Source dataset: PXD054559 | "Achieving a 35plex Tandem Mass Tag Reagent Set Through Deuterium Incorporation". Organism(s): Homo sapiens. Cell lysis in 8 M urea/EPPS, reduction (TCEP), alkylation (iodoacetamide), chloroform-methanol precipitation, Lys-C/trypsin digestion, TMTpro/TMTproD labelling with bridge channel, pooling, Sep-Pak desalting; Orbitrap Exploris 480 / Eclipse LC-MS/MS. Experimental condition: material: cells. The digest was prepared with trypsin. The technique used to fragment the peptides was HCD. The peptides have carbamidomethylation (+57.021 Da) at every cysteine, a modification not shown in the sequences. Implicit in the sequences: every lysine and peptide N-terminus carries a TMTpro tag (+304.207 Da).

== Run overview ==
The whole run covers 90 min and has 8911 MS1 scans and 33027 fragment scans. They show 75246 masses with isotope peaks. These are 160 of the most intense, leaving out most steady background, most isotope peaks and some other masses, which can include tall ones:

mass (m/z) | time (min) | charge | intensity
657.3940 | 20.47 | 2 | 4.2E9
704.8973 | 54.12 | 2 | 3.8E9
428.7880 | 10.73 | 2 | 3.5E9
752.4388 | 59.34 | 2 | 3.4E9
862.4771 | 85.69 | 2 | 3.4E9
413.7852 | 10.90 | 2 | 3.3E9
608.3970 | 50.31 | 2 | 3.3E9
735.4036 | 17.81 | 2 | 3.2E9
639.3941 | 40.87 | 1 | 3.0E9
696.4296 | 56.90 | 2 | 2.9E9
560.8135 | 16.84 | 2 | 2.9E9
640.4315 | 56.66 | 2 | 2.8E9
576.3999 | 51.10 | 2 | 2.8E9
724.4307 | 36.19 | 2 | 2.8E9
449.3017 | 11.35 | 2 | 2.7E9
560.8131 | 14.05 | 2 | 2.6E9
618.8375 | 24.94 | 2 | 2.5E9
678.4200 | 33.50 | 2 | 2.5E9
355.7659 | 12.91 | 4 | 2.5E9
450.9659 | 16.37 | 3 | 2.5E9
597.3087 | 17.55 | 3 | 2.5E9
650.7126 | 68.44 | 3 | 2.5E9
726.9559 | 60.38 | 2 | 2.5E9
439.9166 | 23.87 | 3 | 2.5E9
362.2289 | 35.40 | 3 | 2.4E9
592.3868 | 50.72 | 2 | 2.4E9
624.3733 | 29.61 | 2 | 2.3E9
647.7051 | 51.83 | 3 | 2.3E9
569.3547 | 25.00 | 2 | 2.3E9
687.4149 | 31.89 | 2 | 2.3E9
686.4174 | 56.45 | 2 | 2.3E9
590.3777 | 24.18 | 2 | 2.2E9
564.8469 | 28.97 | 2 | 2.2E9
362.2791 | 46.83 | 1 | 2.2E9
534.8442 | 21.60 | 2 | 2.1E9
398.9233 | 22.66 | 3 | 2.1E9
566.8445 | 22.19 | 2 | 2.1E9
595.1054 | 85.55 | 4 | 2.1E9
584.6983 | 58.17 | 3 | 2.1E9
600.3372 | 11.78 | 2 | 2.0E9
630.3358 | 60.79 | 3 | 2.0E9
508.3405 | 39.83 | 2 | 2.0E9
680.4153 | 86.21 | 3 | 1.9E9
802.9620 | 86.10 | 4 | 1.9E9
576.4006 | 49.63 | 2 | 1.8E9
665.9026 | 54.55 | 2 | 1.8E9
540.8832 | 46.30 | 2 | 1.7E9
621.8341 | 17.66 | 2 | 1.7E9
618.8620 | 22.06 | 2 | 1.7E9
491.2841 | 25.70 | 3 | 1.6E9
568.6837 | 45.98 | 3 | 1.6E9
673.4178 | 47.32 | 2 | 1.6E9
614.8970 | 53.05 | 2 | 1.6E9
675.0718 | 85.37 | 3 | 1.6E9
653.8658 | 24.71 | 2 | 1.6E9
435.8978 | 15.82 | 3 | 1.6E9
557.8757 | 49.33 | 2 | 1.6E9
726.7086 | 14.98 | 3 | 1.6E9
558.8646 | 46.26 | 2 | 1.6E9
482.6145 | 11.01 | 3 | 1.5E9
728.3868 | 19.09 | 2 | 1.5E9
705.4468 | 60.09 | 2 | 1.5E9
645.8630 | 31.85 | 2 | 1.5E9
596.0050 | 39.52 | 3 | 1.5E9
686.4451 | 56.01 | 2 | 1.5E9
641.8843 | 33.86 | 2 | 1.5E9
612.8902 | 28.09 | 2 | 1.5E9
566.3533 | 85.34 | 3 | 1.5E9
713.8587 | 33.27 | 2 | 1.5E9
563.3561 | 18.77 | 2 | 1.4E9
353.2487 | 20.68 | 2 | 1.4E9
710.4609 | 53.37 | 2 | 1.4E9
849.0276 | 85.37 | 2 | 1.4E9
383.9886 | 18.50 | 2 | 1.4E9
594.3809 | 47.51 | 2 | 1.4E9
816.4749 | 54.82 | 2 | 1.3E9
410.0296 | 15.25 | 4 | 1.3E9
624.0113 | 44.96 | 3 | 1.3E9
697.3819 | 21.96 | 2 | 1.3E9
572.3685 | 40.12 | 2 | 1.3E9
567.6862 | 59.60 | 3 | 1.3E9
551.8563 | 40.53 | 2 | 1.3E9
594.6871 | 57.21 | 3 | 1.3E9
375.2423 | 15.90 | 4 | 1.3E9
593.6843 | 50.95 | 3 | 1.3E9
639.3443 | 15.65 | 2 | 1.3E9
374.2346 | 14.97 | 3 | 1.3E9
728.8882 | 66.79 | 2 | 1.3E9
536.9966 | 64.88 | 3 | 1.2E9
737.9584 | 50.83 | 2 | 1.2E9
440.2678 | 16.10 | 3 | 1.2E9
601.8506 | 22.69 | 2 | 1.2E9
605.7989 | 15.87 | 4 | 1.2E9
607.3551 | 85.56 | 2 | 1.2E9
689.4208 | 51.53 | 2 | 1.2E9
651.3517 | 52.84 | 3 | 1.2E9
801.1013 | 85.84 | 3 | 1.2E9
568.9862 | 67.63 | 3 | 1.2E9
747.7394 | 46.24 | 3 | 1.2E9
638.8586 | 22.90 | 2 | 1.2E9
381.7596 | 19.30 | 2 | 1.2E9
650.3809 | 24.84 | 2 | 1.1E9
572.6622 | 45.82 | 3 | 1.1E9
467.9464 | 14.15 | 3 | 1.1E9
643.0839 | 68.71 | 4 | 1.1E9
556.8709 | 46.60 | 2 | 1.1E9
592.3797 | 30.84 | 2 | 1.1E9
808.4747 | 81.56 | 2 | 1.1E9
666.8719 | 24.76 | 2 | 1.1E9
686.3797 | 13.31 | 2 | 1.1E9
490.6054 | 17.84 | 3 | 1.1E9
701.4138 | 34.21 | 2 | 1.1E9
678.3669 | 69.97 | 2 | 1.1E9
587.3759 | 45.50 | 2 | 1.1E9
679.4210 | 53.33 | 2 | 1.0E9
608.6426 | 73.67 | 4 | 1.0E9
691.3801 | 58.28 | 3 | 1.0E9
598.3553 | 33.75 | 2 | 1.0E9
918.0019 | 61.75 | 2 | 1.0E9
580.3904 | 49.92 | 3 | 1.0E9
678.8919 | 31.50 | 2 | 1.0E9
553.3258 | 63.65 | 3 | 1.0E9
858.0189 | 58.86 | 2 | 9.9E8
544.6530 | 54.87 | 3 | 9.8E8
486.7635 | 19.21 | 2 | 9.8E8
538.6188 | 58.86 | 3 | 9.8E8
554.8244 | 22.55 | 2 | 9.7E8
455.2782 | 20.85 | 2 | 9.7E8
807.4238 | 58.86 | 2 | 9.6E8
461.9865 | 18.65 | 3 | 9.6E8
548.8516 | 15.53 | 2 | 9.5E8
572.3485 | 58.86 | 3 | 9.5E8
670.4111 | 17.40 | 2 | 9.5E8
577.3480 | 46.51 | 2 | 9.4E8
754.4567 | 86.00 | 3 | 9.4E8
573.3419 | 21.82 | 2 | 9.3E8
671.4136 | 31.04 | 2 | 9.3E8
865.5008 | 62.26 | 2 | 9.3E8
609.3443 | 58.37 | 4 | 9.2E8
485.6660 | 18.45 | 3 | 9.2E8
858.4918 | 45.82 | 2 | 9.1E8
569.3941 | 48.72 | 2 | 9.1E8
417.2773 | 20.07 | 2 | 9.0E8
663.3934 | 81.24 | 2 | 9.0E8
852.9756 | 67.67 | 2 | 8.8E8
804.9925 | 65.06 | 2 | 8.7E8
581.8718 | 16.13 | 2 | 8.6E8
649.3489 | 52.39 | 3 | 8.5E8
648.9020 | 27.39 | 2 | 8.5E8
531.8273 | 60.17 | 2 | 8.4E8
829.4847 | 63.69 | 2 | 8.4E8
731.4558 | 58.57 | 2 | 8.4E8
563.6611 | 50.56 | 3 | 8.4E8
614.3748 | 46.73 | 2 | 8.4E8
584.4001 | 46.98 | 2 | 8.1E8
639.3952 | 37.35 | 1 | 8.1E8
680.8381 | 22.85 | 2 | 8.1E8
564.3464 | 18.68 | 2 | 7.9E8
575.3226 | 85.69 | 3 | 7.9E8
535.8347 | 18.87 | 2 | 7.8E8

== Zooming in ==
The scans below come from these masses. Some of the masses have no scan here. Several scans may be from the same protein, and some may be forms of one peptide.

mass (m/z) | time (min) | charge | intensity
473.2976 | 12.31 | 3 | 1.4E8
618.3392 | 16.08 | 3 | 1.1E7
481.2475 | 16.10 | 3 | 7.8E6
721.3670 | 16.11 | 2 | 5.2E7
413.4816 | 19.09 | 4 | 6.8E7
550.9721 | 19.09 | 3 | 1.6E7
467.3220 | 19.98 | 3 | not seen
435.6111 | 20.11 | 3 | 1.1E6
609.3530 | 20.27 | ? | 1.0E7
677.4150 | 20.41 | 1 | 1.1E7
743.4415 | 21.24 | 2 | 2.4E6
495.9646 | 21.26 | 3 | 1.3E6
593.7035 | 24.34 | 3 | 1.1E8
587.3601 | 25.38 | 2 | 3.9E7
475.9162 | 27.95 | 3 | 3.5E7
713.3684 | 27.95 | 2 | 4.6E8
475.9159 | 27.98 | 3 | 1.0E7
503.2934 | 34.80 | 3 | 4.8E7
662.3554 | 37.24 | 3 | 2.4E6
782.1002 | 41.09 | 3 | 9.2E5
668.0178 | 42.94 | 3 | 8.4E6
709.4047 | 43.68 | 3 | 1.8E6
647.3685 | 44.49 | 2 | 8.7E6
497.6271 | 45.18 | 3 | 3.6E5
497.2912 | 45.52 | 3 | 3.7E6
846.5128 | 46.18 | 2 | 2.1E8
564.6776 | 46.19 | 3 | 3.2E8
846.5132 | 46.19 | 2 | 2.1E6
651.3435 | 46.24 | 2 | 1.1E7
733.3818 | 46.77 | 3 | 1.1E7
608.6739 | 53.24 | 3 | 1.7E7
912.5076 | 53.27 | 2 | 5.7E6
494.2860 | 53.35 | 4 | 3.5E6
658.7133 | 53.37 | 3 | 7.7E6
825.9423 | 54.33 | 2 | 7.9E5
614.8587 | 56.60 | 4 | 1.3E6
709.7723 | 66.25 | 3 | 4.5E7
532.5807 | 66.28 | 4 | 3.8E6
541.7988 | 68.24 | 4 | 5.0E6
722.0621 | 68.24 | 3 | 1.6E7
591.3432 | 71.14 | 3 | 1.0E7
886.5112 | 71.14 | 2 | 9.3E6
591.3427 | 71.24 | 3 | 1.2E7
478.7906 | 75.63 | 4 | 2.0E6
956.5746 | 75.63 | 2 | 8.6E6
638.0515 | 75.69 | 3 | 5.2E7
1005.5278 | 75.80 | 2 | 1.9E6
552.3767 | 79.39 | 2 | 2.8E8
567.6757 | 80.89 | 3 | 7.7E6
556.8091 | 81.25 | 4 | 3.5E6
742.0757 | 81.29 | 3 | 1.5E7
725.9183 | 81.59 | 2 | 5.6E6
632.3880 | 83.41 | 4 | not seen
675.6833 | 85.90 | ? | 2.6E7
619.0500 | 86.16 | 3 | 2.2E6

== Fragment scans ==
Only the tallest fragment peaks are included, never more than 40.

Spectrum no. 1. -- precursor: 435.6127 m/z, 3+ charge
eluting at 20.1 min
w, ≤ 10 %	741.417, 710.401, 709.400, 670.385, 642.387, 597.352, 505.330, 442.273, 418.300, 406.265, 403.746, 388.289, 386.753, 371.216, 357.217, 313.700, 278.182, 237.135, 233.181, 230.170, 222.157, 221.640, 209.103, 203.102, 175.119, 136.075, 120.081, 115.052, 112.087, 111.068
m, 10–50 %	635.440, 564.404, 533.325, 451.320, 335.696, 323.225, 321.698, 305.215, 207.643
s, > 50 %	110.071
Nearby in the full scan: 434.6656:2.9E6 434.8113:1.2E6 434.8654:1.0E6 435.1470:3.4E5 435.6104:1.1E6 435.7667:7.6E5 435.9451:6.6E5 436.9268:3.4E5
Hits: unidentified

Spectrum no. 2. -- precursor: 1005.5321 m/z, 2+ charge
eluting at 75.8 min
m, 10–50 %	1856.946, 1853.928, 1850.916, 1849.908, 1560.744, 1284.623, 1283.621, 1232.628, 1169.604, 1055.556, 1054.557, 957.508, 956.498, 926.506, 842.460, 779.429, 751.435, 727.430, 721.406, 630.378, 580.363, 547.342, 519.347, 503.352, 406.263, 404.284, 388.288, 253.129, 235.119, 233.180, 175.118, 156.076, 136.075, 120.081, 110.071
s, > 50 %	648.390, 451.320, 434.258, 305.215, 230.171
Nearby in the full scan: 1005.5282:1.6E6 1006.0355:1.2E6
Hits:
#1 ELTMFQNDFEK (very strong)
Ion assignments: 451.320 is y1, 580.363 is y2, 727.430 is y3, 842.460 is y4, 956.498 is y5, 434.258 is b1, 547.342 is b2, 648.390 is b3, 779.429 is b4, 926.506 is b5, 1054.557 is b6, 1283.621 is b8, 630.378 is b3-H2O, 406.263 is a1, 519.347 is a2, 751.435 is a4, 120.081 is F immonium, 305.215 is cleaved tag, 957.508 is y5 M+1

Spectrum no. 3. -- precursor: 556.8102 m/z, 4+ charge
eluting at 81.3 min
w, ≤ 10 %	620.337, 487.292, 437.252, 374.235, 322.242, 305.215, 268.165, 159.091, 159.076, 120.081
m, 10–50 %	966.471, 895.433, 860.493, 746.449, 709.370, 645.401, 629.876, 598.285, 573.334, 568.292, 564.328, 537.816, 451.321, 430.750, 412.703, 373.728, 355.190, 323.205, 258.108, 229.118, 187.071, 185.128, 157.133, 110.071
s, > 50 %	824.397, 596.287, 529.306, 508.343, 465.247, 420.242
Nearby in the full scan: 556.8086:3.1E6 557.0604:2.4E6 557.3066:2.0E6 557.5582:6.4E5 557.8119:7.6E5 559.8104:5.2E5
Hits:
#1 CMLDAALATLNTHGK (very strong)
Ion assignments: 451.321 is y1, 508.343 is y2, 645.401 is y3, 323.205 is y3 2+, 746.449 is y4, 373.728 is y4 2+, 860.493 is y5, 430.750 is y5 2+, 487.292 is y6 2+, 537.816 is y7 2+, 573.334 is y8 2+, 629.876 is y9 2+, 465.247 is b1, 596.287 is b2, 709.370 is b3, 824.397 is b4, 895.433 is b5, 966.471 is b6, 529.306 is y7-NH3 2+, 564.328 is y8-H2O 2+, 437.252 is a1, 568.292 is a2, 157.133 is int. AL-CO, 159.076 is int. DA-CO, 185.128 is int. AL, 187.071 is int. DA, 229.118 is int. LD, 258.108 is int. DAA, 110.071 is H immonium, 305.215 is cleaved tag

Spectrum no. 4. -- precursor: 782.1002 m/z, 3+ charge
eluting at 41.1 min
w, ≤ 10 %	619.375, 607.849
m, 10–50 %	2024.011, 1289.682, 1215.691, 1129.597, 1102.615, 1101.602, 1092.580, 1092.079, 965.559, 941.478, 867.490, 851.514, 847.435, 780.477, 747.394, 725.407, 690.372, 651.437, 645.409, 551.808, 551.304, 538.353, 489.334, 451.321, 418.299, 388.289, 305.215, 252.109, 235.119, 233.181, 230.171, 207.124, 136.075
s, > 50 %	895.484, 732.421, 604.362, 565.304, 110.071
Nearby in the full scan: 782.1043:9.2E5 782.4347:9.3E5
Hits:
#1 LADQYPHLHNAELSK (very strong)
Ion assignments: 451.321 is y1, 538.353 is y2, 651.437 is y3, 780.477 is y4, 851.514 is y5, 965.559 is y6, 1102.615 is y7, 551.808 is y7 2+, 1215.691 is y8, 725.407 is y10 2+, 418.299 is b1, 489.334 is b2, 604.362 is b3, 732.421 is b4, 895.484 is b5, 1129.597 is b7, 565.304 is b7 2+, 690.372 is b9 2+, 747.394 is b10 2+, 847.435 is b12 2+, 867.490 is a5, 1101.602 is a7, 207.124 is int. PH-CO, 235.119 is int. PH, 252.109 is int. HN, 110.071 is H immonium, 136.075 is Y immonium, 305.215 is cleaved tag

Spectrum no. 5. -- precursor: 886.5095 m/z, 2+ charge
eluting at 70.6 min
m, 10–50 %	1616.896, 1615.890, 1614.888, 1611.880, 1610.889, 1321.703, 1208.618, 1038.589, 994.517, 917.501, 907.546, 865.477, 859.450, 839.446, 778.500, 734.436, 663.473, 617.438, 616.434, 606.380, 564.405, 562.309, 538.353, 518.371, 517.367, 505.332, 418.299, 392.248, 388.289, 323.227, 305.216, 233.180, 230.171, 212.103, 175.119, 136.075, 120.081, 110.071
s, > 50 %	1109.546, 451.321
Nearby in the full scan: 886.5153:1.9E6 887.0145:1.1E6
Hits:
#1 SLTQMEDVLK (very strong)
Ion assignments: 451.321 is y1, 564.405 is y2, 663.473 is y3, 778.500 is y4, 907.546 is y5, 1038.589 is y6, 392.248 is b1, 505.332 is b2, 606.380 is b3, 734.436 is b4, 865.477 is b5, 994.517 is b6, 1109.546 is b7, 1208.618 is b8, 1321.703 is b9, 305.216 is cleaved tag

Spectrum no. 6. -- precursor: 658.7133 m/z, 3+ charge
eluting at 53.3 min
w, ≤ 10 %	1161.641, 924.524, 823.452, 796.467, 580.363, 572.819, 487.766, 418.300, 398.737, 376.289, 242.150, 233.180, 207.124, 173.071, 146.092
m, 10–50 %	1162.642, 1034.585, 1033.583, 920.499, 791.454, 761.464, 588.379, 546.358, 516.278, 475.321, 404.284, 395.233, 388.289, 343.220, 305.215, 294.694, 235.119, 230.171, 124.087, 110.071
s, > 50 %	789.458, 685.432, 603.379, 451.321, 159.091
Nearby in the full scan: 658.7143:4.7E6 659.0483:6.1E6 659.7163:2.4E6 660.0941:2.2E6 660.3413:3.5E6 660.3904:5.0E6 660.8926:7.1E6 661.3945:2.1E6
Hits:
#1 VAQWMIQQPHK (very strong)
Ion assignments: 451.321 is y1, 588.379 is y2, 294.694 is y2 2+, 685.432 is y3, 343.220 is y3 2+, 404.284 is b1, 475.321 is b2, 603.379 is b3, 789.458 is b4, 920.499 is b5, 1033.583 is b6, 1161.641 is b7, 796.467 is y4-NH3, 398.737 is y4-NH3 2+, 924.524 is y5-NH3, 376.289 is a1, 761.464 is a4, 207.124 is int. PH-CO, 235.119 is int. PH, 242.150 is int. IQ, 110.071 is H immonium, 159.091 is W immonium, 305.215 is cleaved tag, 1034.585 is b6 M+1, 1162.642 is b7 M+1

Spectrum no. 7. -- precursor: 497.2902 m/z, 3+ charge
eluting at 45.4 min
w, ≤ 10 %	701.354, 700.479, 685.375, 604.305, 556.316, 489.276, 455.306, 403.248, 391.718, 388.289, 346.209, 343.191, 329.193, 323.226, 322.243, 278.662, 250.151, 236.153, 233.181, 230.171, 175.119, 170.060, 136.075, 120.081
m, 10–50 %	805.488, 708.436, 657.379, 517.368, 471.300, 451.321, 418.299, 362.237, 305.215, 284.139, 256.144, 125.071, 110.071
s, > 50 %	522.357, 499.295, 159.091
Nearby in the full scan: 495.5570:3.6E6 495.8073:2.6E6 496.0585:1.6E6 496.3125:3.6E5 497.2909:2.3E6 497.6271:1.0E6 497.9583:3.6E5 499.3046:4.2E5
Hits:
#1 GHWPWAK (very strong)
Ion assignments: 451.321 is y1, 522.357 is y2, 708.436 is y3, 805.488 is y4, 403.248 is y4 2+, 362.237 is b1, 499.295 is b2, 250.151 is b2 2+, 685.375 is b3, 343.191 is b3 2+, 391.718 is b4 2+, 346.209 is y3-NH3 2+, 471.300 is a2, 657.379 is a3, 256.144 is int. WP-CO, 284.139 is int. WP, 110.071 is H immonium, 159.091 is W immonium, 305.215 is cleaved tag

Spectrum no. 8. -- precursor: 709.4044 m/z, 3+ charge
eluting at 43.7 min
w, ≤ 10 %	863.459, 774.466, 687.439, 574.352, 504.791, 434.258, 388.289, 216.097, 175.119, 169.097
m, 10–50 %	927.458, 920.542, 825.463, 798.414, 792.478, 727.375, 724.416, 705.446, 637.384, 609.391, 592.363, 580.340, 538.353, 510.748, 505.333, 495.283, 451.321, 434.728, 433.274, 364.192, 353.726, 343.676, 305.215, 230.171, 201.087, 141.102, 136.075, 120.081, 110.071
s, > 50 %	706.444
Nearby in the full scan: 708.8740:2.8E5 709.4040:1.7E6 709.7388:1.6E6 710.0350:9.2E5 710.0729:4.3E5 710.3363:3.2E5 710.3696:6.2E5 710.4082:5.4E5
Hits:
#1 SISLSQSAENVPASK (very strong)
Ion assignments: 451.321 is y1, 538.353 is y2, 609.391 is y3, 706.444 is y4, 353.726 is y4 2+, 505.333 is b2, 592.363 is b3, 705.446 is b4, 792.478 is b5, 920.542 is b6, 574.352 is b3-H2O, 687.439 is b4-H2O, 774.466 is b5-H2O, 141.102 is int. PA-CO, 169.097 is int. PA, 201.087 is int. AE, 216.097 is int. SQ, 305.215 is cleaved tag

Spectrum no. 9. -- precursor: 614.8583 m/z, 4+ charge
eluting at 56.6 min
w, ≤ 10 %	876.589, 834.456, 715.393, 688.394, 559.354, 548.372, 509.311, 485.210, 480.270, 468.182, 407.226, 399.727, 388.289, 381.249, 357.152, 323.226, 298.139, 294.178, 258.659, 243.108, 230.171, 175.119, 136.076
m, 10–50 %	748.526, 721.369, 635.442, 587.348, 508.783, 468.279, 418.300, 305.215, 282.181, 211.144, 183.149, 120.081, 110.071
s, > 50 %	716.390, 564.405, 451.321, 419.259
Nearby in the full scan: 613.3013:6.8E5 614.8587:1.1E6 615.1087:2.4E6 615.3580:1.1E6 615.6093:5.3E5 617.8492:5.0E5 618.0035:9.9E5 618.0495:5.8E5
Hits:
#1 NPAEPIAVQNNQQLALK (very strong)
Ion assignments: 451.321 is y1, 564.405 is y2, 635.442 is y3, 748.526 is y4, 876.589 is y5, 419.259 is b1, 587.348 is b3, 716.390 is b4, 559.354 is a3, 688.394 is a4, 183.149 is int. PI-CO, 211.144 is int. PI, 243.108 is int. QN, 282.181 is int. PIA, 298.139 is int. PAE, 357.152 is int. QNN, 381.249 is int. PIAV, 485.210 is int. QNNQ, 509.311 is int. PIAVQ, 305.215 is cleaved tag

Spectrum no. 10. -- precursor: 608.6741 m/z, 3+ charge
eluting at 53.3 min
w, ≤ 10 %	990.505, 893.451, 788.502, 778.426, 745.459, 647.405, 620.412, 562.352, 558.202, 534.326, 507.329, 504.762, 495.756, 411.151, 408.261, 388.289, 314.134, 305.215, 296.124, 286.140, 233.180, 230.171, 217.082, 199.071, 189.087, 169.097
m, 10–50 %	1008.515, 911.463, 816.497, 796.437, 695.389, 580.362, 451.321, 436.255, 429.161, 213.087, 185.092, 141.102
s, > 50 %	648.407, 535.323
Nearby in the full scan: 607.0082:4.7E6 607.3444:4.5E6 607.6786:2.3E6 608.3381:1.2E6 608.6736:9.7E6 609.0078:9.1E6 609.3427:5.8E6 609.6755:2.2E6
Hits:
#1 MVLPAPDTDEK (very strong)
Ion assignments: 451.321 is y1, 580.362 is y2, 695.389 is y3, 796.437 is y4, 911.463 is y5, 1008.515 is y6, 504.762 is y6 2+, 436.255 is b1, 535.323 is b2, 648.407 is b3, 745.459 is b4, 816.497 is b5, 562.352 is y2-H2O, 778.426 is y4-H2O, 893.451 is y5-H2O, 990.505 is y6-H2O, 495.756 is y6-H2O 2+, 408.261 is a1, 507.329 is a2, 620.412 is a3, 788.502 is a5, 141.102 is int. PA-CO, 169.097 is int. PA, 185.092 is int. PD-CO, 189.087 is int. DT-CO, 199.071 is int. DT-H2O, 213.087 is int. PD, 217.082 is int. DT, 296.124 is int. PDT-H2O, 314.134 is int. PDT, 429.161 is int. PDTD, 558.202 is int. PDTDE, 305.215 is cleaved tag

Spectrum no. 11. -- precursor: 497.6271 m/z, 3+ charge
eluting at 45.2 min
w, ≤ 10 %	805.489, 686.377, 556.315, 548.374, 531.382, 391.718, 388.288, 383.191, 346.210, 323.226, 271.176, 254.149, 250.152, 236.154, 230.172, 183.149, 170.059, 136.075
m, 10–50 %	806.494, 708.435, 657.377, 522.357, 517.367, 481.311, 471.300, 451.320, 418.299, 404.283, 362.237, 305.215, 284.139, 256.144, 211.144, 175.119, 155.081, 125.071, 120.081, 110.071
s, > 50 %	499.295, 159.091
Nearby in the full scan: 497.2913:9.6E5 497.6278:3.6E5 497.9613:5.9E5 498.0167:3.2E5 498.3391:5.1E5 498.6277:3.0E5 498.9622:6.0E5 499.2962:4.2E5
Hits:
#1 GHWPWAK via the M+1 peak (very strong)
Ion assignments: 451.320 is y1, 522.357 is y2, 708.435 is y3, 805.489 is y4, 362.237 is b1, 499.295 is b2, 250.152 is b2 2+, 391.718 is b4 2+, 346.210 is y3-NH3 2+, 471.300 is a2, 657.377 is a3, 256.144 is int. WP-CO, 284.139 is int. WP, 110.071 is H immonium, 159.091 is W immonium, 305.215 is cleaved tag, 806.494 is y4 M+1

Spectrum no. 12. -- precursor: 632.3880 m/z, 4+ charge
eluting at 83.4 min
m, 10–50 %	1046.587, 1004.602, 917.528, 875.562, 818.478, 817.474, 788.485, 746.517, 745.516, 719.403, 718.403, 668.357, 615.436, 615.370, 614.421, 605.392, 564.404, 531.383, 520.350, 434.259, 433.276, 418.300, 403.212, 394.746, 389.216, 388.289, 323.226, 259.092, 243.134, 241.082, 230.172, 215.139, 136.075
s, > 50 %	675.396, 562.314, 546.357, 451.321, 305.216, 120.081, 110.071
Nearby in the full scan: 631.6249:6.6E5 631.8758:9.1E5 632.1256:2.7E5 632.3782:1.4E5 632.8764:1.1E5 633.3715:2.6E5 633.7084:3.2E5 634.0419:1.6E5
Hits:
#1 EQIIELELKEEIK (very strong)
Ion assignments: 451.321 is y1, 564.404 is y2, 434.259 is b1, 562.314 is b2, 675.396 is b3, 788.485 is b4, 917.528 is b5, 305.216 is cleaved tag

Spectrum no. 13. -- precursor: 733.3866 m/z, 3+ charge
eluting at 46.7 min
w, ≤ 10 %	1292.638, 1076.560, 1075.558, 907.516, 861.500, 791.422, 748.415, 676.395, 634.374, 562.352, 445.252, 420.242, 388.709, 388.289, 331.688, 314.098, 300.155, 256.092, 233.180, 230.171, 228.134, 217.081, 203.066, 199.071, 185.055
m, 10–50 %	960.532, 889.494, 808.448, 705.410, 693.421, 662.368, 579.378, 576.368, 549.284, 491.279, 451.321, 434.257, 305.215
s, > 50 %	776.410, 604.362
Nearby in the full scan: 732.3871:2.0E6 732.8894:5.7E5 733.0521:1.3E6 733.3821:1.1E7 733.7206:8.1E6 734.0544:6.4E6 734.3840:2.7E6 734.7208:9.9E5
Hits:
#1 DELNLADSEVDNQK (very strong)
Ion assignments: 451.321 is y1, 579.378 is y2, 693.421 is y3, 808.448 is y4, 907.516 is y5, 420.242 is b1, 549.284 is b2, 662.368 is b3, 776.410 is b4, 889.494 is b5, 960.532 is b6, 1075.558 is b7, 562.352 is y2-NH3, 676.395 is y3-NH3, 791.422 is y4-NH3, 445.252 is y5-H2O 2+, 1292.638 is y9-NH3, 634.374 is a3, 748.415 is a4, 861.500 is a5, 185.055 is int. DS-H2O, 199.071 is int. SE-H2O, 203.066 is int. DS, 217.081 is int. SE, 228.134 is int. LN, 300.155 is int. LAD, 305.215 is cleaved tag, 1076.560 is b7 M+1

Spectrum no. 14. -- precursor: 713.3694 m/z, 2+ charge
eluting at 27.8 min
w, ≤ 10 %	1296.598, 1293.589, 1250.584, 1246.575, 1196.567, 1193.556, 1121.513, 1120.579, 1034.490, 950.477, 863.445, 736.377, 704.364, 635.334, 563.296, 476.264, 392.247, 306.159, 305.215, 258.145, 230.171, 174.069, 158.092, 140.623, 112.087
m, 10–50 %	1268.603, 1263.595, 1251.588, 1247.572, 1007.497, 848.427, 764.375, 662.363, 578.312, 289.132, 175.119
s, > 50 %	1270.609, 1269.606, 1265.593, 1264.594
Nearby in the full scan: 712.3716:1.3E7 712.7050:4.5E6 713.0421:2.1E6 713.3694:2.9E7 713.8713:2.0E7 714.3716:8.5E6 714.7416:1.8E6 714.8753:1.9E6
Hits:
#1 SGEGEVSGLMR (very strong)
Ion assignments: 175.119 is y1, 306.159 is y2, 476.264 is y4, 563.296 is y5, 662.363 is y6, 848.427 is y8, 1034.490 is y10, 392.247 is b1, 578.312 is b3, 635.334 is b4, 764.375 is b5, 863.445 is b6, 950.477 is b7, 1007.497 is b8, 1120.579 is b9, 158.092 is y1-NH3, 289.132 is y2-NH3, 736.377 is a5, 704.364 is prec-H2O 2+, 258.145 is int. SGL, 112.087 is R-NH3 immonium, 305.215 is cleaved tag

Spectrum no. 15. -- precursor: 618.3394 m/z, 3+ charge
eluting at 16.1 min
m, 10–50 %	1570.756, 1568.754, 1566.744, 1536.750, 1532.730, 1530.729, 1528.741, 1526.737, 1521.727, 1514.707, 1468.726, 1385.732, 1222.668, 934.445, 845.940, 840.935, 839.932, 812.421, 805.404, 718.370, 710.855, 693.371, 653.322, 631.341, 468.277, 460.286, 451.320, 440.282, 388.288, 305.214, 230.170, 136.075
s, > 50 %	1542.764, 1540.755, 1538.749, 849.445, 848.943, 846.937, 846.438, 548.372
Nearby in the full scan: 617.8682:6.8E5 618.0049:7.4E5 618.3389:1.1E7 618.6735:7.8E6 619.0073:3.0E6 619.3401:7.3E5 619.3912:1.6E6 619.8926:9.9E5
Hits:
#1 YYSSENTRPK (very strong)
Ion assignments: 451.320 is y1, 548.372 is y2, 460.286 is y5 2+, 1222.668 is y8, 1385.732 is y9, 693.371 is y9 2+, 468.277 is b1, 631.341 is b2, 718.370 is b3, 805.404 is b4, 934.445 is b5, 653.322 is b8 2+, 440.282 is a1, 136.075 is Y immonium, 305.214 is cleaved tag

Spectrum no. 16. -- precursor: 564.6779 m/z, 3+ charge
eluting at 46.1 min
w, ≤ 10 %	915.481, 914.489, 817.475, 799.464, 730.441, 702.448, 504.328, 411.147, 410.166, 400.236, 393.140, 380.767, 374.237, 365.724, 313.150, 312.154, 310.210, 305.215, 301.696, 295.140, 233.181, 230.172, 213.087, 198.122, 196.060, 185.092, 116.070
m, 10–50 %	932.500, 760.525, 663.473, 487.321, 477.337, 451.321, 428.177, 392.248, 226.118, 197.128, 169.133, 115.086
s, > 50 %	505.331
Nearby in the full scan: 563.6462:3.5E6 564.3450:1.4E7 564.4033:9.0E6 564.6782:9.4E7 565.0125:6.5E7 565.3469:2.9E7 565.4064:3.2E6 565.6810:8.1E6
Hits:
#1 SLPQSDPVLK (very strong)
Ion assignments: 451.321 is y1, 663.473 is y3, 760.525 is y4, 380.767 is y4 2+, 392.248 is b1, 505.331 is b2, 730.441 is b4, 817.475 is b5, 932.500 is b6, 487.321 is b2-H2O, 799.464 is b5-H2O, 914.489 is b6-H2O, 915.481 is b6-NH3, 477.337 is a2, 702.448 is a4, 169.133 is int. PV-CO, 185.092 is int. DP-CO, 197.128 is int. PV, 198.122 is int. PQ-CO, 213.087 is int. DP, 226.118 is int. PQ, 295.140 is int. PQS-H2O, 312.154 is int. DPV, 313.150 is int. PQS, 428.177 is int. PQSD, 305.215 is cleaved tag

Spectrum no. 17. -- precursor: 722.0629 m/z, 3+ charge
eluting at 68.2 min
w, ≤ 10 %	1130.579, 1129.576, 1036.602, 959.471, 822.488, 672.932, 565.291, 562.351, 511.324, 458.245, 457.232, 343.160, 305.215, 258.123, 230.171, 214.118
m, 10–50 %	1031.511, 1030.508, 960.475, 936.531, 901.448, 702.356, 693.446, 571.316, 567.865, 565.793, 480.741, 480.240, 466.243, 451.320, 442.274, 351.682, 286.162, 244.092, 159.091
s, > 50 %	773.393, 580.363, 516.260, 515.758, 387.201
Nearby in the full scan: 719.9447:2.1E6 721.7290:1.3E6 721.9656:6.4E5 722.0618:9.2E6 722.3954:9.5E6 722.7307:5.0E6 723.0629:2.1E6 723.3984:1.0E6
Hits:
#1 HEMAWAVVNEIEK (very strong)
Ion assignments: 451.320 is y1, 580.363 is y2, 693.446 is y3, 822.488 is y4, 936.531 is y5, 442.274 is b1, 571.316 is b2, 286.162 is b2 2+, 702.356 is b3, 351.682 is b3 2+, 773.393 is b4, 387.201 is b4 2+, 959.471 is b5, 480.240 is b5 2+, 1030.508 is b6, 515.758 is b6 2+, 1129.576 is b7, 565.291 is b7 2+, 562.351 is y2-H2O, 214.118 is int. VN, 244.092 is int. NE, 258.123 is int. AW, 343.160 is int. VNE, 159.091 is W immonium, 305.215 is cleaved tag, 480.741 is b5 2+ M+1, 516.260 is b6 2+ M+1, 565.793 is b7 2+ M+1, 960.475 is b5 M+1, 1031.511 is b6 M+1, 1130.579 is b7 M+1

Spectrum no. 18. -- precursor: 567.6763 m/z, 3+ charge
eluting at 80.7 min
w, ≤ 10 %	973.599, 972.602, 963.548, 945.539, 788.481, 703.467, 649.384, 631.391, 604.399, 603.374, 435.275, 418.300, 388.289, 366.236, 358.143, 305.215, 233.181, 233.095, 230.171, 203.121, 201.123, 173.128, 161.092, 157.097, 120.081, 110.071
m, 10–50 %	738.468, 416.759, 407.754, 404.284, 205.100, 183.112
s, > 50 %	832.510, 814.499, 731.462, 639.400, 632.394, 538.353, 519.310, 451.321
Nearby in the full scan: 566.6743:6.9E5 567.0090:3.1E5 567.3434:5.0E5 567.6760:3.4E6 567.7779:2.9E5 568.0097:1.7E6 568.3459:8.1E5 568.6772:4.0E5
Hits:
#1 VDLVTMVTSK (very strong)
Ion assignments: 451.321 is y1, 538.353 is y2, 639.400 is y3, 738.468 is y4, 404.284 is b1, 519.310 is b2, 632.394 is b3, 731.462 is b4, 832.510 is b5, 963.548 is b6, 814.499 is b5-H2O, 945.539 is b6-H2O, 604.399 is a3, 703.467 is a4, 173.128 is int. VT-CO, 183.112 is int. VT-H2O, 201.123 is int. VT, 205.100 is int. TM-CO, 233.095 is int. TM, 305.215 is cleaved tag

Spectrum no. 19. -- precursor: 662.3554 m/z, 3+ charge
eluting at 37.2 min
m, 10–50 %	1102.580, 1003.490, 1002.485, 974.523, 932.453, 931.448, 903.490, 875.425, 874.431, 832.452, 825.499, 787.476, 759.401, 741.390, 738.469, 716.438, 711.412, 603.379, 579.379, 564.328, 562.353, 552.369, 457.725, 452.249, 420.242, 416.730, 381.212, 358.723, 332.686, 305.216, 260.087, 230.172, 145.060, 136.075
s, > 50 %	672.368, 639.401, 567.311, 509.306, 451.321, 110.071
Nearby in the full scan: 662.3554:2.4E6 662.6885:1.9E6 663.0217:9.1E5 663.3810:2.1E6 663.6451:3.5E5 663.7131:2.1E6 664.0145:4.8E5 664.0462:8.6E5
Hits:
#1 GFYSN[+0.9840]GAASSVSTK (very strong)
Ion assignments: 451.321 is y1, 552.369 is y2, 639.401 is y3, 738.469 is y4, 825.499 is y5, 509.306 is b2, 672.368 is b3, 759.401 is b4, 874.431 is b5, 931.448 is b6, 1002.485 is b7, 741.390 is b4-H2O, 260.087 is int. SN[+0.9840]G, 136.075 is Y immonium, 305.216 is cleaved tag, 932.453 is b6 M+1, 1003.490 is b7 M+1

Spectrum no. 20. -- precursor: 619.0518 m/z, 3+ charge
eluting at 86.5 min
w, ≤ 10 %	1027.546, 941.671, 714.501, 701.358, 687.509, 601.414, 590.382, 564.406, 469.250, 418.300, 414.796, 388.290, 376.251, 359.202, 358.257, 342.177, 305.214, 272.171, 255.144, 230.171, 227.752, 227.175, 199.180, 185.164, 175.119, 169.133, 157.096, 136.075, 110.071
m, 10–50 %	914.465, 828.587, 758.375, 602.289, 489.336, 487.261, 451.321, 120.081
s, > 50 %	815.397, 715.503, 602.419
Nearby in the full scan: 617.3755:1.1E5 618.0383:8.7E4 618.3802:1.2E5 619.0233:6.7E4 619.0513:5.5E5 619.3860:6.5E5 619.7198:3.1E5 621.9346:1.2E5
Hits:
#1 ALLLLLVGGVDQSPR (very strong)
Ion assignments: 175.119 is y1, 272.171 is y2, 359.202 is y3, 487.261 is y4, 602.289 is y5, 701.358 is y6, 758.375 is y7, 815.397 is y8, 914.465 is y9, 1027.546 is y10, 376.251 is b1, 489.336 is b2, 602.419 is b3, 715.503 is b4, 828.587 is b5, 941.671 is b6, 255.144 is y2-NH3, 342.177 is y3-NH3, 469.250 is y4-H2O, 687.509 is a4, 157.096 is int. VG, 199.180 is int. LL-CO, 227.175 is int. LL, 305.214 is cleaved tag

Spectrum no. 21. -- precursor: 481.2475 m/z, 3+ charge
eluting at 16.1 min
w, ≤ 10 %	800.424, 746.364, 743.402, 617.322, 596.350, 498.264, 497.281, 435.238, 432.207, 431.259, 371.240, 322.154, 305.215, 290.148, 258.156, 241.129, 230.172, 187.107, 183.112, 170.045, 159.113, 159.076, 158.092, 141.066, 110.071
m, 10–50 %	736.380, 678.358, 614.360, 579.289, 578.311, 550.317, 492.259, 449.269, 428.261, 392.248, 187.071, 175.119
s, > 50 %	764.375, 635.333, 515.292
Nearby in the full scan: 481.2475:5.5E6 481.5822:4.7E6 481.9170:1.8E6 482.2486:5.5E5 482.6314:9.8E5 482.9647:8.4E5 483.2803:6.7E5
Compared with scan 14, this peptide measures about 16.00 Da heavier. Shared peaks include scan 14's b1, b3, b4, b5 and y1. Shifted by that mass: that scan's y2 to 322.154, y4 to 492.259, y5 to 579.289, y6 to 678.358.
Hits:
#1 SGEGEVSGLM[+15.9949]R (very strong)
Ion assignments: 175.119 is y1, 322.154 is y2, 435.238 is y3, 492.259 is y4, 579.289 is y5, 290.148 is y5 2+, 678.358 is y6, 392.248 is b1, 449.269 is b2, 578.311 is b3, 635.333 is b4, 764.375 is b5, 158.092 is y1-NH3, 258.156 is y2-CH4SO, 371.240 is y3-CH4SO, 428.261 is y4-CH4SO, 515.292 is y5-CH4SO, 614.360 is y6-CH4SO, 743.402 is y7-CH4SO, 800.424 is y8-CH4SO, 431.259 is b2-H2O, 617.322 is b4-H2O, 746.364 is b5-H2O, 550.317 is a3, 736.380 is a5, 159.076 is int. GE-CO, 159.113 is int. VS-CO, 187.071 is int. GE, 187.107 is int. VS, 305.215 is cleaved tag

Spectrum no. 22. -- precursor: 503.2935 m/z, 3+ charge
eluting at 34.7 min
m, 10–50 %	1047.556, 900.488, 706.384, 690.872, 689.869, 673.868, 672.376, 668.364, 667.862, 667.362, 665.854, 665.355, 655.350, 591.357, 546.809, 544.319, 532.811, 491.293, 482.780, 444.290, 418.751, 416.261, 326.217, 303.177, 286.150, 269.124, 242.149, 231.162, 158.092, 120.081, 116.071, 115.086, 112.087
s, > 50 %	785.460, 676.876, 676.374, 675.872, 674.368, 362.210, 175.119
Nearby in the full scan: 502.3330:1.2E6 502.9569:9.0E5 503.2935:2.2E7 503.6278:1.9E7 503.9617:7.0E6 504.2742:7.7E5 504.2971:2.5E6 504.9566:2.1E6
Hits:
#1 RFDLQQLQR (very strong)
Ion assignments: 175.119 is y1, 303.177 is y2, 416.261 is y3, 544.319 is y4, 672.376 is y5, 785.460 is y6, 900.488 is y7, 1047.556 is y8, 231.162 is b1 2+, 362.210 is b3 2+, 418.751 is b4 2+, 482.780 is b5 2+, 546.809 is b6 2+, 158.092 is y1-NH3, 286.150 is y2-NH3, 655.350 is y5-NH3, 591.357 is b2-NH3, 706.384 is b3-NH3, 242.149 is int. LQ, 112.087 is R-NH3 immonium, 120.081 is F immonium

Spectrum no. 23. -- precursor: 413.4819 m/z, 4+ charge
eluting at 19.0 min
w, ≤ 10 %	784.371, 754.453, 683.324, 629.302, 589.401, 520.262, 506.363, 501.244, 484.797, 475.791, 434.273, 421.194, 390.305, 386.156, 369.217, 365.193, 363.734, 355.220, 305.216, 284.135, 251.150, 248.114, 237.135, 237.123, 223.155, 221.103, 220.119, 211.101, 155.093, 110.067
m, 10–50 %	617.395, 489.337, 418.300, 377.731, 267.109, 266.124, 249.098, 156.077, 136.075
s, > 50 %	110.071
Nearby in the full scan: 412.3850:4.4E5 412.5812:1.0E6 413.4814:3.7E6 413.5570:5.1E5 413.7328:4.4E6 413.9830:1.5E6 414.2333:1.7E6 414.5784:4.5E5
Hits:
#1 LAQHITYVHQH (very strong)
Ion assignments: 156.077 is y1, 284.135 is y2, 421.194 is y3, 211.101 is y3 2+, 520.262 is y4, 683.324 is y5, 784.371 is y6, 418.300 is b1, 489.337 is b2, 617.395 is b3, 754.453 is b4, 377.731 is b4 2+, 434.273 is b5 2+, 484.797 is b6 2+, 266.124 is y2-H2O, 267.109 is y2-NH3, 369.217 is b4-NH3 2+, 475.791 is b6-H2O 2+, 390.305 is a1, 589.401 is a3, 223.155 is int. HI-CO, 237.135 is int. VH, 251.150 is int. HI, 365.193 is int. VHQ, 501.244 is int. TYVH, 110.071 is H immonium, 136.075 is Y immonium, 305.216 is cleaved tag

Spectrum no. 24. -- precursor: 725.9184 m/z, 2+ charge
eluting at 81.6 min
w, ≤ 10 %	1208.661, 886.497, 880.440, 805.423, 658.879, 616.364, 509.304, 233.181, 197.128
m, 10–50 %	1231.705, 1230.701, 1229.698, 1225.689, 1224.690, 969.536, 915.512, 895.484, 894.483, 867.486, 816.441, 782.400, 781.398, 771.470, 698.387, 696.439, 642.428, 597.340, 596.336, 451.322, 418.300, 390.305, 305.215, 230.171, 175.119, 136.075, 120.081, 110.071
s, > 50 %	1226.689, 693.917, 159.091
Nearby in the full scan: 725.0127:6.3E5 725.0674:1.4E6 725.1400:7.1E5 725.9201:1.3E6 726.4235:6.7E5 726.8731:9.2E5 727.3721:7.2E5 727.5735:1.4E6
Hits:
#1 LM[+15.9949]DEAVLALR (strong)
Ion assignments: 175.119 is y1, 642.428 is y6, 771.470 is y7, 886.497 is y8, 418.300 is b1, 880.440 is b5, 969.536 is y9-CH4SO, 616.364 is b3-CH4SO, 816.441 is b5-CH4SO, 915.512 is b6-CH4SO, 390.305 is a1, 693.917 is prec-CH4SO 2+, 305.215 is cleaved tag

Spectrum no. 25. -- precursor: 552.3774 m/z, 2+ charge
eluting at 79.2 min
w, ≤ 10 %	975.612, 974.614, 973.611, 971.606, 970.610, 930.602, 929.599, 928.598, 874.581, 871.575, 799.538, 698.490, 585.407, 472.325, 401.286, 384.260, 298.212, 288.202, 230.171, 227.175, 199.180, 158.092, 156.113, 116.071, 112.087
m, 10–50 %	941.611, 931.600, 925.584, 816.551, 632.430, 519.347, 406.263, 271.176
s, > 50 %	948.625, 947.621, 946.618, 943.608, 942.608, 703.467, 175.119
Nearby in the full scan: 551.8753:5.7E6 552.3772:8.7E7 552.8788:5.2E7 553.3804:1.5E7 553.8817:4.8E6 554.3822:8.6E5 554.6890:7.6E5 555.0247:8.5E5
Hits:
#1 TLLAILR (strong)
Ion assignments: 175.119 is y1, 288.202 is y2, 401.286 is y3, 472.325 is y4, 585.407 is y5, 698.490 is y6, 406.263 is b1, 519.347 is b2, 632.430 is b3, 703.467 is b4, 816.551 is b5, 158.092 is y1-NH3, 271.176 is y2-NH3, 384.260 is y3-NH3, 298.212 is int. LLA, 112.087 is R-NH3 immonium

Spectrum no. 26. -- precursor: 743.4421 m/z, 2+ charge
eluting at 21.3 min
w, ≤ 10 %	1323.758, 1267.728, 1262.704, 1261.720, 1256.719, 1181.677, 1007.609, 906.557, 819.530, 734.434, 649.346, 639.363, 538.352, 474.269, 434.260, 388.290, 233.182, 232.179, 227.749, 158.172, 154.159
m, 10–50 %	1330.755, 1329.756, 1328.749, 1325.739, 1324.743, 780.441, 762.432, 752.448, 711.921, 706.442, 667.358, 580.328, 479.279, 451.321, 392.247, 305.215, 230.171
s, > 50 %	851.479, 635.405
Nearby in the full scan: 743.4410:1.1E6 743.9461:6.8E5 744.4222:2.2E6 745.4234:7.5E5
Hits:
#1 SSTSIAPSK (very strong)
Ion assignments: 451.321 is y1, 538.352 is y2, 635.405 is y3, 706.442 is y4, 819.530 is y5, 906.557 is y6, 1007.609 is y7, 392.247 is b1, 479.279 is b2, 580.328 is b3, 667.358 is b4, 780.441 is b5, 851.479 is b6, 649.346 is b4-H2O, 762.432 is b5-H2O, 639.363 is a4, 752.448 is a5, 734.434 is prec-H2O 2+, 305.215 is cleaved tag

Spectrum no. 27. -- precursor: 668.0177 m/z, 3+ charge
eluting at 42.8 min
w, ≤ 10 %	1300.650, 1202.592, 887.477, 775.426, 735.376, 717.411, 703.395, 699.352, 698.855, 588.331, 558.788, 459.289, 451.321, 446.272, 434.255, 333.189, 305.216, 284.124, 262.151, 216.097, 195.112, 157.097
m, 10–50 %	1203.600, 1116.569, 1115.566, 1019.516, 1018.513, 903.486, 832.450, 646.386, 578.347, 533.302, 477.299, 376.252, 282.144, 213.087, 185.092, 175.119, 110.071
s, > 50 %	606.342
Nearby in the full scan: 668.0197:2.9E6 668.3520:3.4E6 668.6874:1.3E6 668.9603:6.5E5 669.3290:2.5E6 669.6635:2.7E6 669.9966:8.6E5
Hits:
#1 ATEPPSPDAGELSLASR (very strong)
Ion assignments: 175.119 is y1, 262.151 is y2, 333.189 is y3, 446.272 is y4, 533.302 is y5, 646.386 is y6, 775.426 is y7, 832.450 is y8, 903.486 is y9, 1018.513 is y10, 1115.566 is y11, 1202.592 is y12, 698.855 is y14 2+, 376.252 is b1, 477.299 is b2, 606.342 is b3, 703.395 is b4, 887.477 is b6, 459.289 is b2-H2O, 588.331 is b3-H2O, 578.347 is a3, 157.097 is int. PS-CO, 185.092 is int. PS, 195.112 is int. PP, 213.087 is int. PD, 282.144 is int. PPS, 284.124 is int. PDA, 305.216 is cleaved tag, 1019.516 is y10 M+1, 1116.569 is y11 M+1

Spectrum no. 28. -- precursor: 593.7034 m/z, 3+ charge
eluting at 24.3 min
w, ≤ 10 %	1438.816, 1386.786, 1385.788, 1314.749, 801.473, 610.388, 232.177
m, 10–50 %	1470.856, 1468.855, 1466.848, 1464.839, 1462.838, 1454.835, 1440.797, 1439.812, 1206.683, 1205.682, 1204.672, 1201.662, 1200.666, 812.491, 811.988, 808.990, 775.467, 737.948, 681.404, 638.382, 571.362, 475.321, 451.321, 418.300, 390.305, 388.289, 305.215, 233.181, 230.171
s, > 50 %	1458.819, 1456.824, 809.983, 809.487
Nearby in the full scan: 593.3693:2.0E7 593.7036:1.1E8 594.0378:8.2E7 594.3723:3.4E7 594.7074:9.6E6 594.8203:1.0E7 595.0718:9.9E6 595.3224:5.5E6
Hits:
#1 IGYGSNKK (strong)
Ion assignments: 451.321 is y1, 571.362 is y5 2+, 681.404 is y7 2+, 418.300 is b1, 475.321 is b2, 638.382 is b3, 390.305 is a1, 610.388 is a3, 305.215 is cleaved tag

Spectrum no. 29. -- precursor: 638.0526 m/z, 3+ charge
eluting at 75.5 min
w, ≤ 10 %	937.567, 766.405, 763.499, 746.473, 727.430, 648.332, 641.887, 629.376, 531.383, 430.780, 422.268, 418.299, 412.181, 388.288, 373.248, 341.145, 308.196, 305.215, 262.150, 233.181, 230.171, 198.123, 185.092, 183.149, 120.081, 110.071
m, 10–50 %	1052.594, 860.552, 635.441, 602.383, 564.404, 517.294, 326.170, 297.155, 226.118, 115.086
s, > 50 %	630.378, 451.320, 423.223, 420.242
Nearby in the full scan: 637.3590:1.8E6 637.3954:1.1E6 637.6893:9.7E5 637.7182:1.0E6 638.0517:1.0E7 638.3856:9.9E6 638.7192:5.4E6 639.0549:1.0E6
Hits:
#1 DPLPPLDPQAIK (very strong)
Ion assignments: 451.320 is y1, 564.404 is y2, 635.441 is y3, 763.499 is y4, 860.552 is y5, 430.780 is y5 2+, 641.887 is y9 2+, 420.242 is b1, 517.294 is b2, 630.378 is b3, 727.430 is b4, 937.567 is b6, 1052.594 is b7, 746.473 is y4-NH3, 422.268 is y5-NH3 2+, 602.383 is a3, 198.123 is int. PQ-CO, 226.118 is int. PQ, 297.155 is int. PQA, 308.196 is int. PLP, 326.170 is int. PLD, 341.145 is int. DPQ, 412.181 is int. DPQA, 423.223 is int. PPLD, 648.332 is int. PPLDPQ, 305.215 is cleaved tag

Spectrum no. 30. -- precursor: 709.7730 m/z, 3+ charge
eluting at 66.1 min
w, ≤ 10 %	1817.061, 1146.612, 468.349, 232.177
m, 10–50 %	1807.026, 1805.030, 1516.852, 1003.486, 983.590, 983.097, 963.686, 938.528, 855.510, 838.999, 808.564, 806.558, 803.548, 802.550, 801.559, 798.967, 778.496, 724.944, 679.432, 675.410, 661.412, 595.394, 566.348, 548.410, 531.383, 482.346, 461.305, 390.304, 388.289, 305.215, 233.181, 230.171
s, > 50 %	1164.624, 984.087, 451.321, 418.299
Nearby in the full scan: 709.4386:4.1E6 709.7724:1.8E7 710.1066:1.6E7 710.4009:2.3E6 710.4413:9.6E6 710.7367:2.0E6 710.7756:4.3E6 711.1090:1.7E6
Hits:
#1 LLKPECVLDK (very strong)
Ion assignments: 451.321 is y1, 566.348 is y2, 679.432 is y3, 778.496 is y4, 938.528 is y5, 1164.624 is y7, 798.967 is y8 2+, 855.510 is y9 2+, 418.299 is b1, 531.383 is b2, 963.686 is b3, 482.346 is b3 2+, 595.394 is b5 2+, 675.410 is b6 2+, 724.944 is b7 2+, 838.999 is b9 2+, 1146.612 is y7-H2O, 390.304 is a1, 305.215 is cleaved tag

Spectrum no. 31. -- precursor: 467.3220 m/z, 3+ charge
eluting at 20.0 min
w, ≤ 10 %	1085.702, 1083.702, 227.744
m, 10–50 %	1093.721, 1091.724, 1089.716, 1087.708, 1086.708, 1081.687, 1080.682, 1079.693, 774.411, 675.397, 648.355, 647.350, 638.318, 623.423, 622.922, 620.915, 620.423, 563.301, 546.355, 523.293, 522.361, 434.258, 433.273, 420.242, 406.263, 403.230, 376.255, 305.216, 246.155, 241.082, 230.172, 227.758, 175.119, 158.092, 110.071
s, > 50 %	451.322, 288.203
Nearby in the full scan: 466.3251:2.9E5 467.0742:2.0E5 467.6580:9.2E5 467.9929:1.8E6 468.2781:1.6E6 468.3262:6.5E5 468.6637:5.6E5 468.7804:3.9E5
Hits: unidentified

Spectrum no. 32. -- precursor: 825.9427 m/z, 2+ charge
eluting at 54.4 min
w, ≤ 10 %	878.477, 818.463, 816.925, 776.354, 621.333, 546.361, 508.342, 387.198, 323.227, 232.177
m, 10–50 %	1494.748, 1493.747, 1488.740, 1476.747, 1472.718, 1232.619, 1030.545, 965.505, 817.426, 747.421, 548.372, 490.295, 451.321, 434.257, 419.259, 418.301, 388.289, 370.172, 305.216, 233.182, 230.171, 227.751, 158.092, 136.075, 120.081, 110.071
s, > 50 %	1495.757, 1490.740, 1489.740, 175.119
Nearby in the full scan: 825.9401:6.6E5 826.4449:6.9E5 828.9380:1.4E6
Hits:
#1 NAMGSLSVLSPDR (very strong)
Ion assignments: 175.119 is y1, 387.198 is y3, 1030.545 is y10, 1232.619 is y12, 419.259 is b1, 490.295 is b2, 621.333 is b3, 878.477 is b6, 965.505 is b7, 1476.747 is b12, 158.092 is y1-NH3, 370.172 is y3-NH3, 816.925 is prec-H2O 2+, 817.426 is prec-NH3 2+, 305.216 is cleaved tag

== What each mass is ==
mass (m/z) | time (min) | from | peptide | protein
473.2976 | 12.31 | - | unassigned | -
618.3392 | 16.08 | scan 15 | YYSSENTRPK | SMC6
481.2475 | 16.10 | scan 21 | SGEGEVSGLM[+15.9949]R | TRIM28
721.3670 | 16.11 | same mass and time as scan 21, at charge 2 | SGEGEVSGLM[+15.9949]R | TRIM28
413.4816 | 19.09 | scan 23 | LAQHITYVHQH | MCM7
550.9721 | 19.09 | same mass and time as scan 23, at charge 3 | LAQHITYVHQH | MCM7
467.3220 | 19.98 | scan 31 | unassigned | -
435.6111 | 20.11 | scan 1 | unassigned | -
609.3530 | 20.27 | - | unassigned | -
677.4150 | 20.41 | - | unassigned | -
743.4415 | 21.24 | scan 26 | SSTSIAPSK | USP54
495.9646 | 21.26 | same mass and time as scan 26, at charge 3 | SSTSIAPSK | USP54
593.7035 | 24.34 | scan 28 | IGYGSNKK | RPL32
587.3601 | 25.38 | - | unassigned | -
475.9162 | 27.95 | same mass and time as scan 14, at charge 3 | SGEGEVSGLMR | TRIM28
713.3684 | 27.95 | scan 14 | SGEGEVSGLMR | TRIM28
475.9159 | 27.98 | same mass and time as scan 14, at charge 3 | SGEGEVSGLMR | TRIM28
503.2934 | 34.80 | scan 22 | RFDLQQLQR | CUX1
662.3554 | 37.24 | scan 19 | GFYSN[+0.9840]GAASSVSTK | RFC1
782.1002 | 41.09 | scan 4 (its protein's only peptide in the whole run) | LADQYPHLHNAELSK | SOX10 (or a close relative) (rests on one peptide)
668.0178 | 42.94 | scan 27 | ATEPPSPDAGELSLASR | SUPV3L1
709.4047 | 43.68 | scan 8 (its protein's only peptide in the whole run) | SISLSQSAENVPASK | RIC1 (rests on one peptide)
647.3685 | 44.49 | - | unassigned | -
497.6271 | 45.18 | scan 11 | GHWPWAK via the M+1 peak | USP54
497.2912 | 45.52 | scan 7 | GHWPWAK | USP54
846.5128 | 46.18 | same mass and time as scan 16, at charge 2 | SLPQSDPVLK | GLOD4
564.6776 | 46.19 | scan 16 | SLPQSDPVLK | GLOD4
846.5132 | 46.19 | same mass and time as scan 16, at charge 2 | SLPQSDPVLK | GLOD4
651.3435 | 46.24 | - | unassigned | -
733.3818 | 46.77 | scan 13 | DELNLADSEVDNQK | SMC6
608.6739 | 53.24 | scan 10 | MVLPAPDTDEK | GCN1
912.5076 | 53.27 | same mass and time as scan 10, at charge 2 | MVLPAPDTDEK | GCN1
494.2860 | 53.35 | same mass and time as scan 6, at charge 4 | VAQWMIQQPHK | ADK
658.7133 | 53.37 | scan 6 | VAQWMIQQPHK | ADK
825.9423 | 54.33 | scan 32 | NAMGSLSVLSPDR | GCN1
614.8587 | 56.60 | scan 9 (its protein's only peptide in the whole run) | NPAEPIAVQNNQQLALK | INTS7 (rests on one peptide)
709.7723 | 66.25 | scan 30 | LLKPECVLDK | GCN1
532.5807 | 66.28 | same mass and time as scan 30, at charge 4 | LLKPECVLDK | GCN1
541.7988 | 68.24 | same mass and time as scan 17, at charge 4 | HEMAWAVVNEIEK | SMC6
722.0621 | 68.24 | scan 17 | HEMAWAVVNEIEK | SMC6
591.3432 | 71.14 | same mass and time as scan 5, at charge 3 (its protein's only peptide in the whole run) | SLTQMEDVLK | MIS18A (rests on one peptide)
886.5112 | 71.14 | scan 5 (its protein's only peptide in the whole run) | SLTQMEDVLK | MIS18A (rests on one peptide)
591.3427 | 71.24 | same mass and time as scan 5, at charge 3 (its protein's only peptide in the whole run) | SLTQMEDVLK | MIS18A (rests on one peptide)
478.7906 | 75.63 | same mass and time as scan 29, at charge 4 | DPLPPLDPQAIK | GCN1
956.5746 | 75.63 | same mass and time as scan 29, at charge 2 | DPLPPLDPQAIK | GCN1
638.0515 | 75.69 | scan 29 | DPLPPLDPQAIK | GCN1
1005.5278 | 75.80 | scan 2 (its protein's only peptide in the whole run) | ELTMFQNDFEK | OFD1 (rests on one peptide)
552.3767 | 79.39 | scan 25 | TLLAILR | MCM7 (or a close relative)
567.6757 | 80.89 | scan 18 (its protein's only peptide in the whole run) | VDLVTMVTSK | NADSYN1 (rests on one peptide)
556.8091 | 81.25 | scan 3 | CMLDAALATLNTHGK | GCN1
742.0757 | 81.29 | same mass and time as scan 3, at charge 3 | CMLDAALATLNTHGK | GCN1
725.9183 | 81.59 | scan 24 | LM[+15.9949]DEAVLALR | GCN1
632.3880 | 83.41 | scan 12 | EQIIELELKEEIK | GCN1
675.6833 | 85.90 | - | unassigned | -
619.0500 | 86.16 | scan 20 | ALLLLLVGGVDQSPR | MCM7

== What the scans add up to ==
- Scans 3, 10, 12, 24, 29, 30 and 32: 7 peptides of Stalled ribosome sensor GCN1 (GCN1, Q92616). These scans cover residues 314-323, 725-737, 803-815, 927-936, 1111-1121, 1275-1289 and 2580-2591 of its 2671 residues.
- Scans 7, 11 and 26: 2 peptides of Ubiquitin carboxyl-terminal hydrolase 54 (USP54, Q70EL1). These scans cover residues 23-31 and 1179-1185 of its 1684 residues.
- Scans 13, 15 and 17: 3 peptides of Structural maintenance of chromosomes protein 6 (SMC6, Q96SB8). These scans cover residues 276-288, 649-658 and 799-812 of its 1091 residues.
- Scans 20, 23 and 25: 3 peptides of DNA replication licensing factor MCM7 (MCM7, P33993). These scans cover residues 353-367, 533-543 and 605-611 of its 719 residues. 1 of the peptides could also come from a close relative.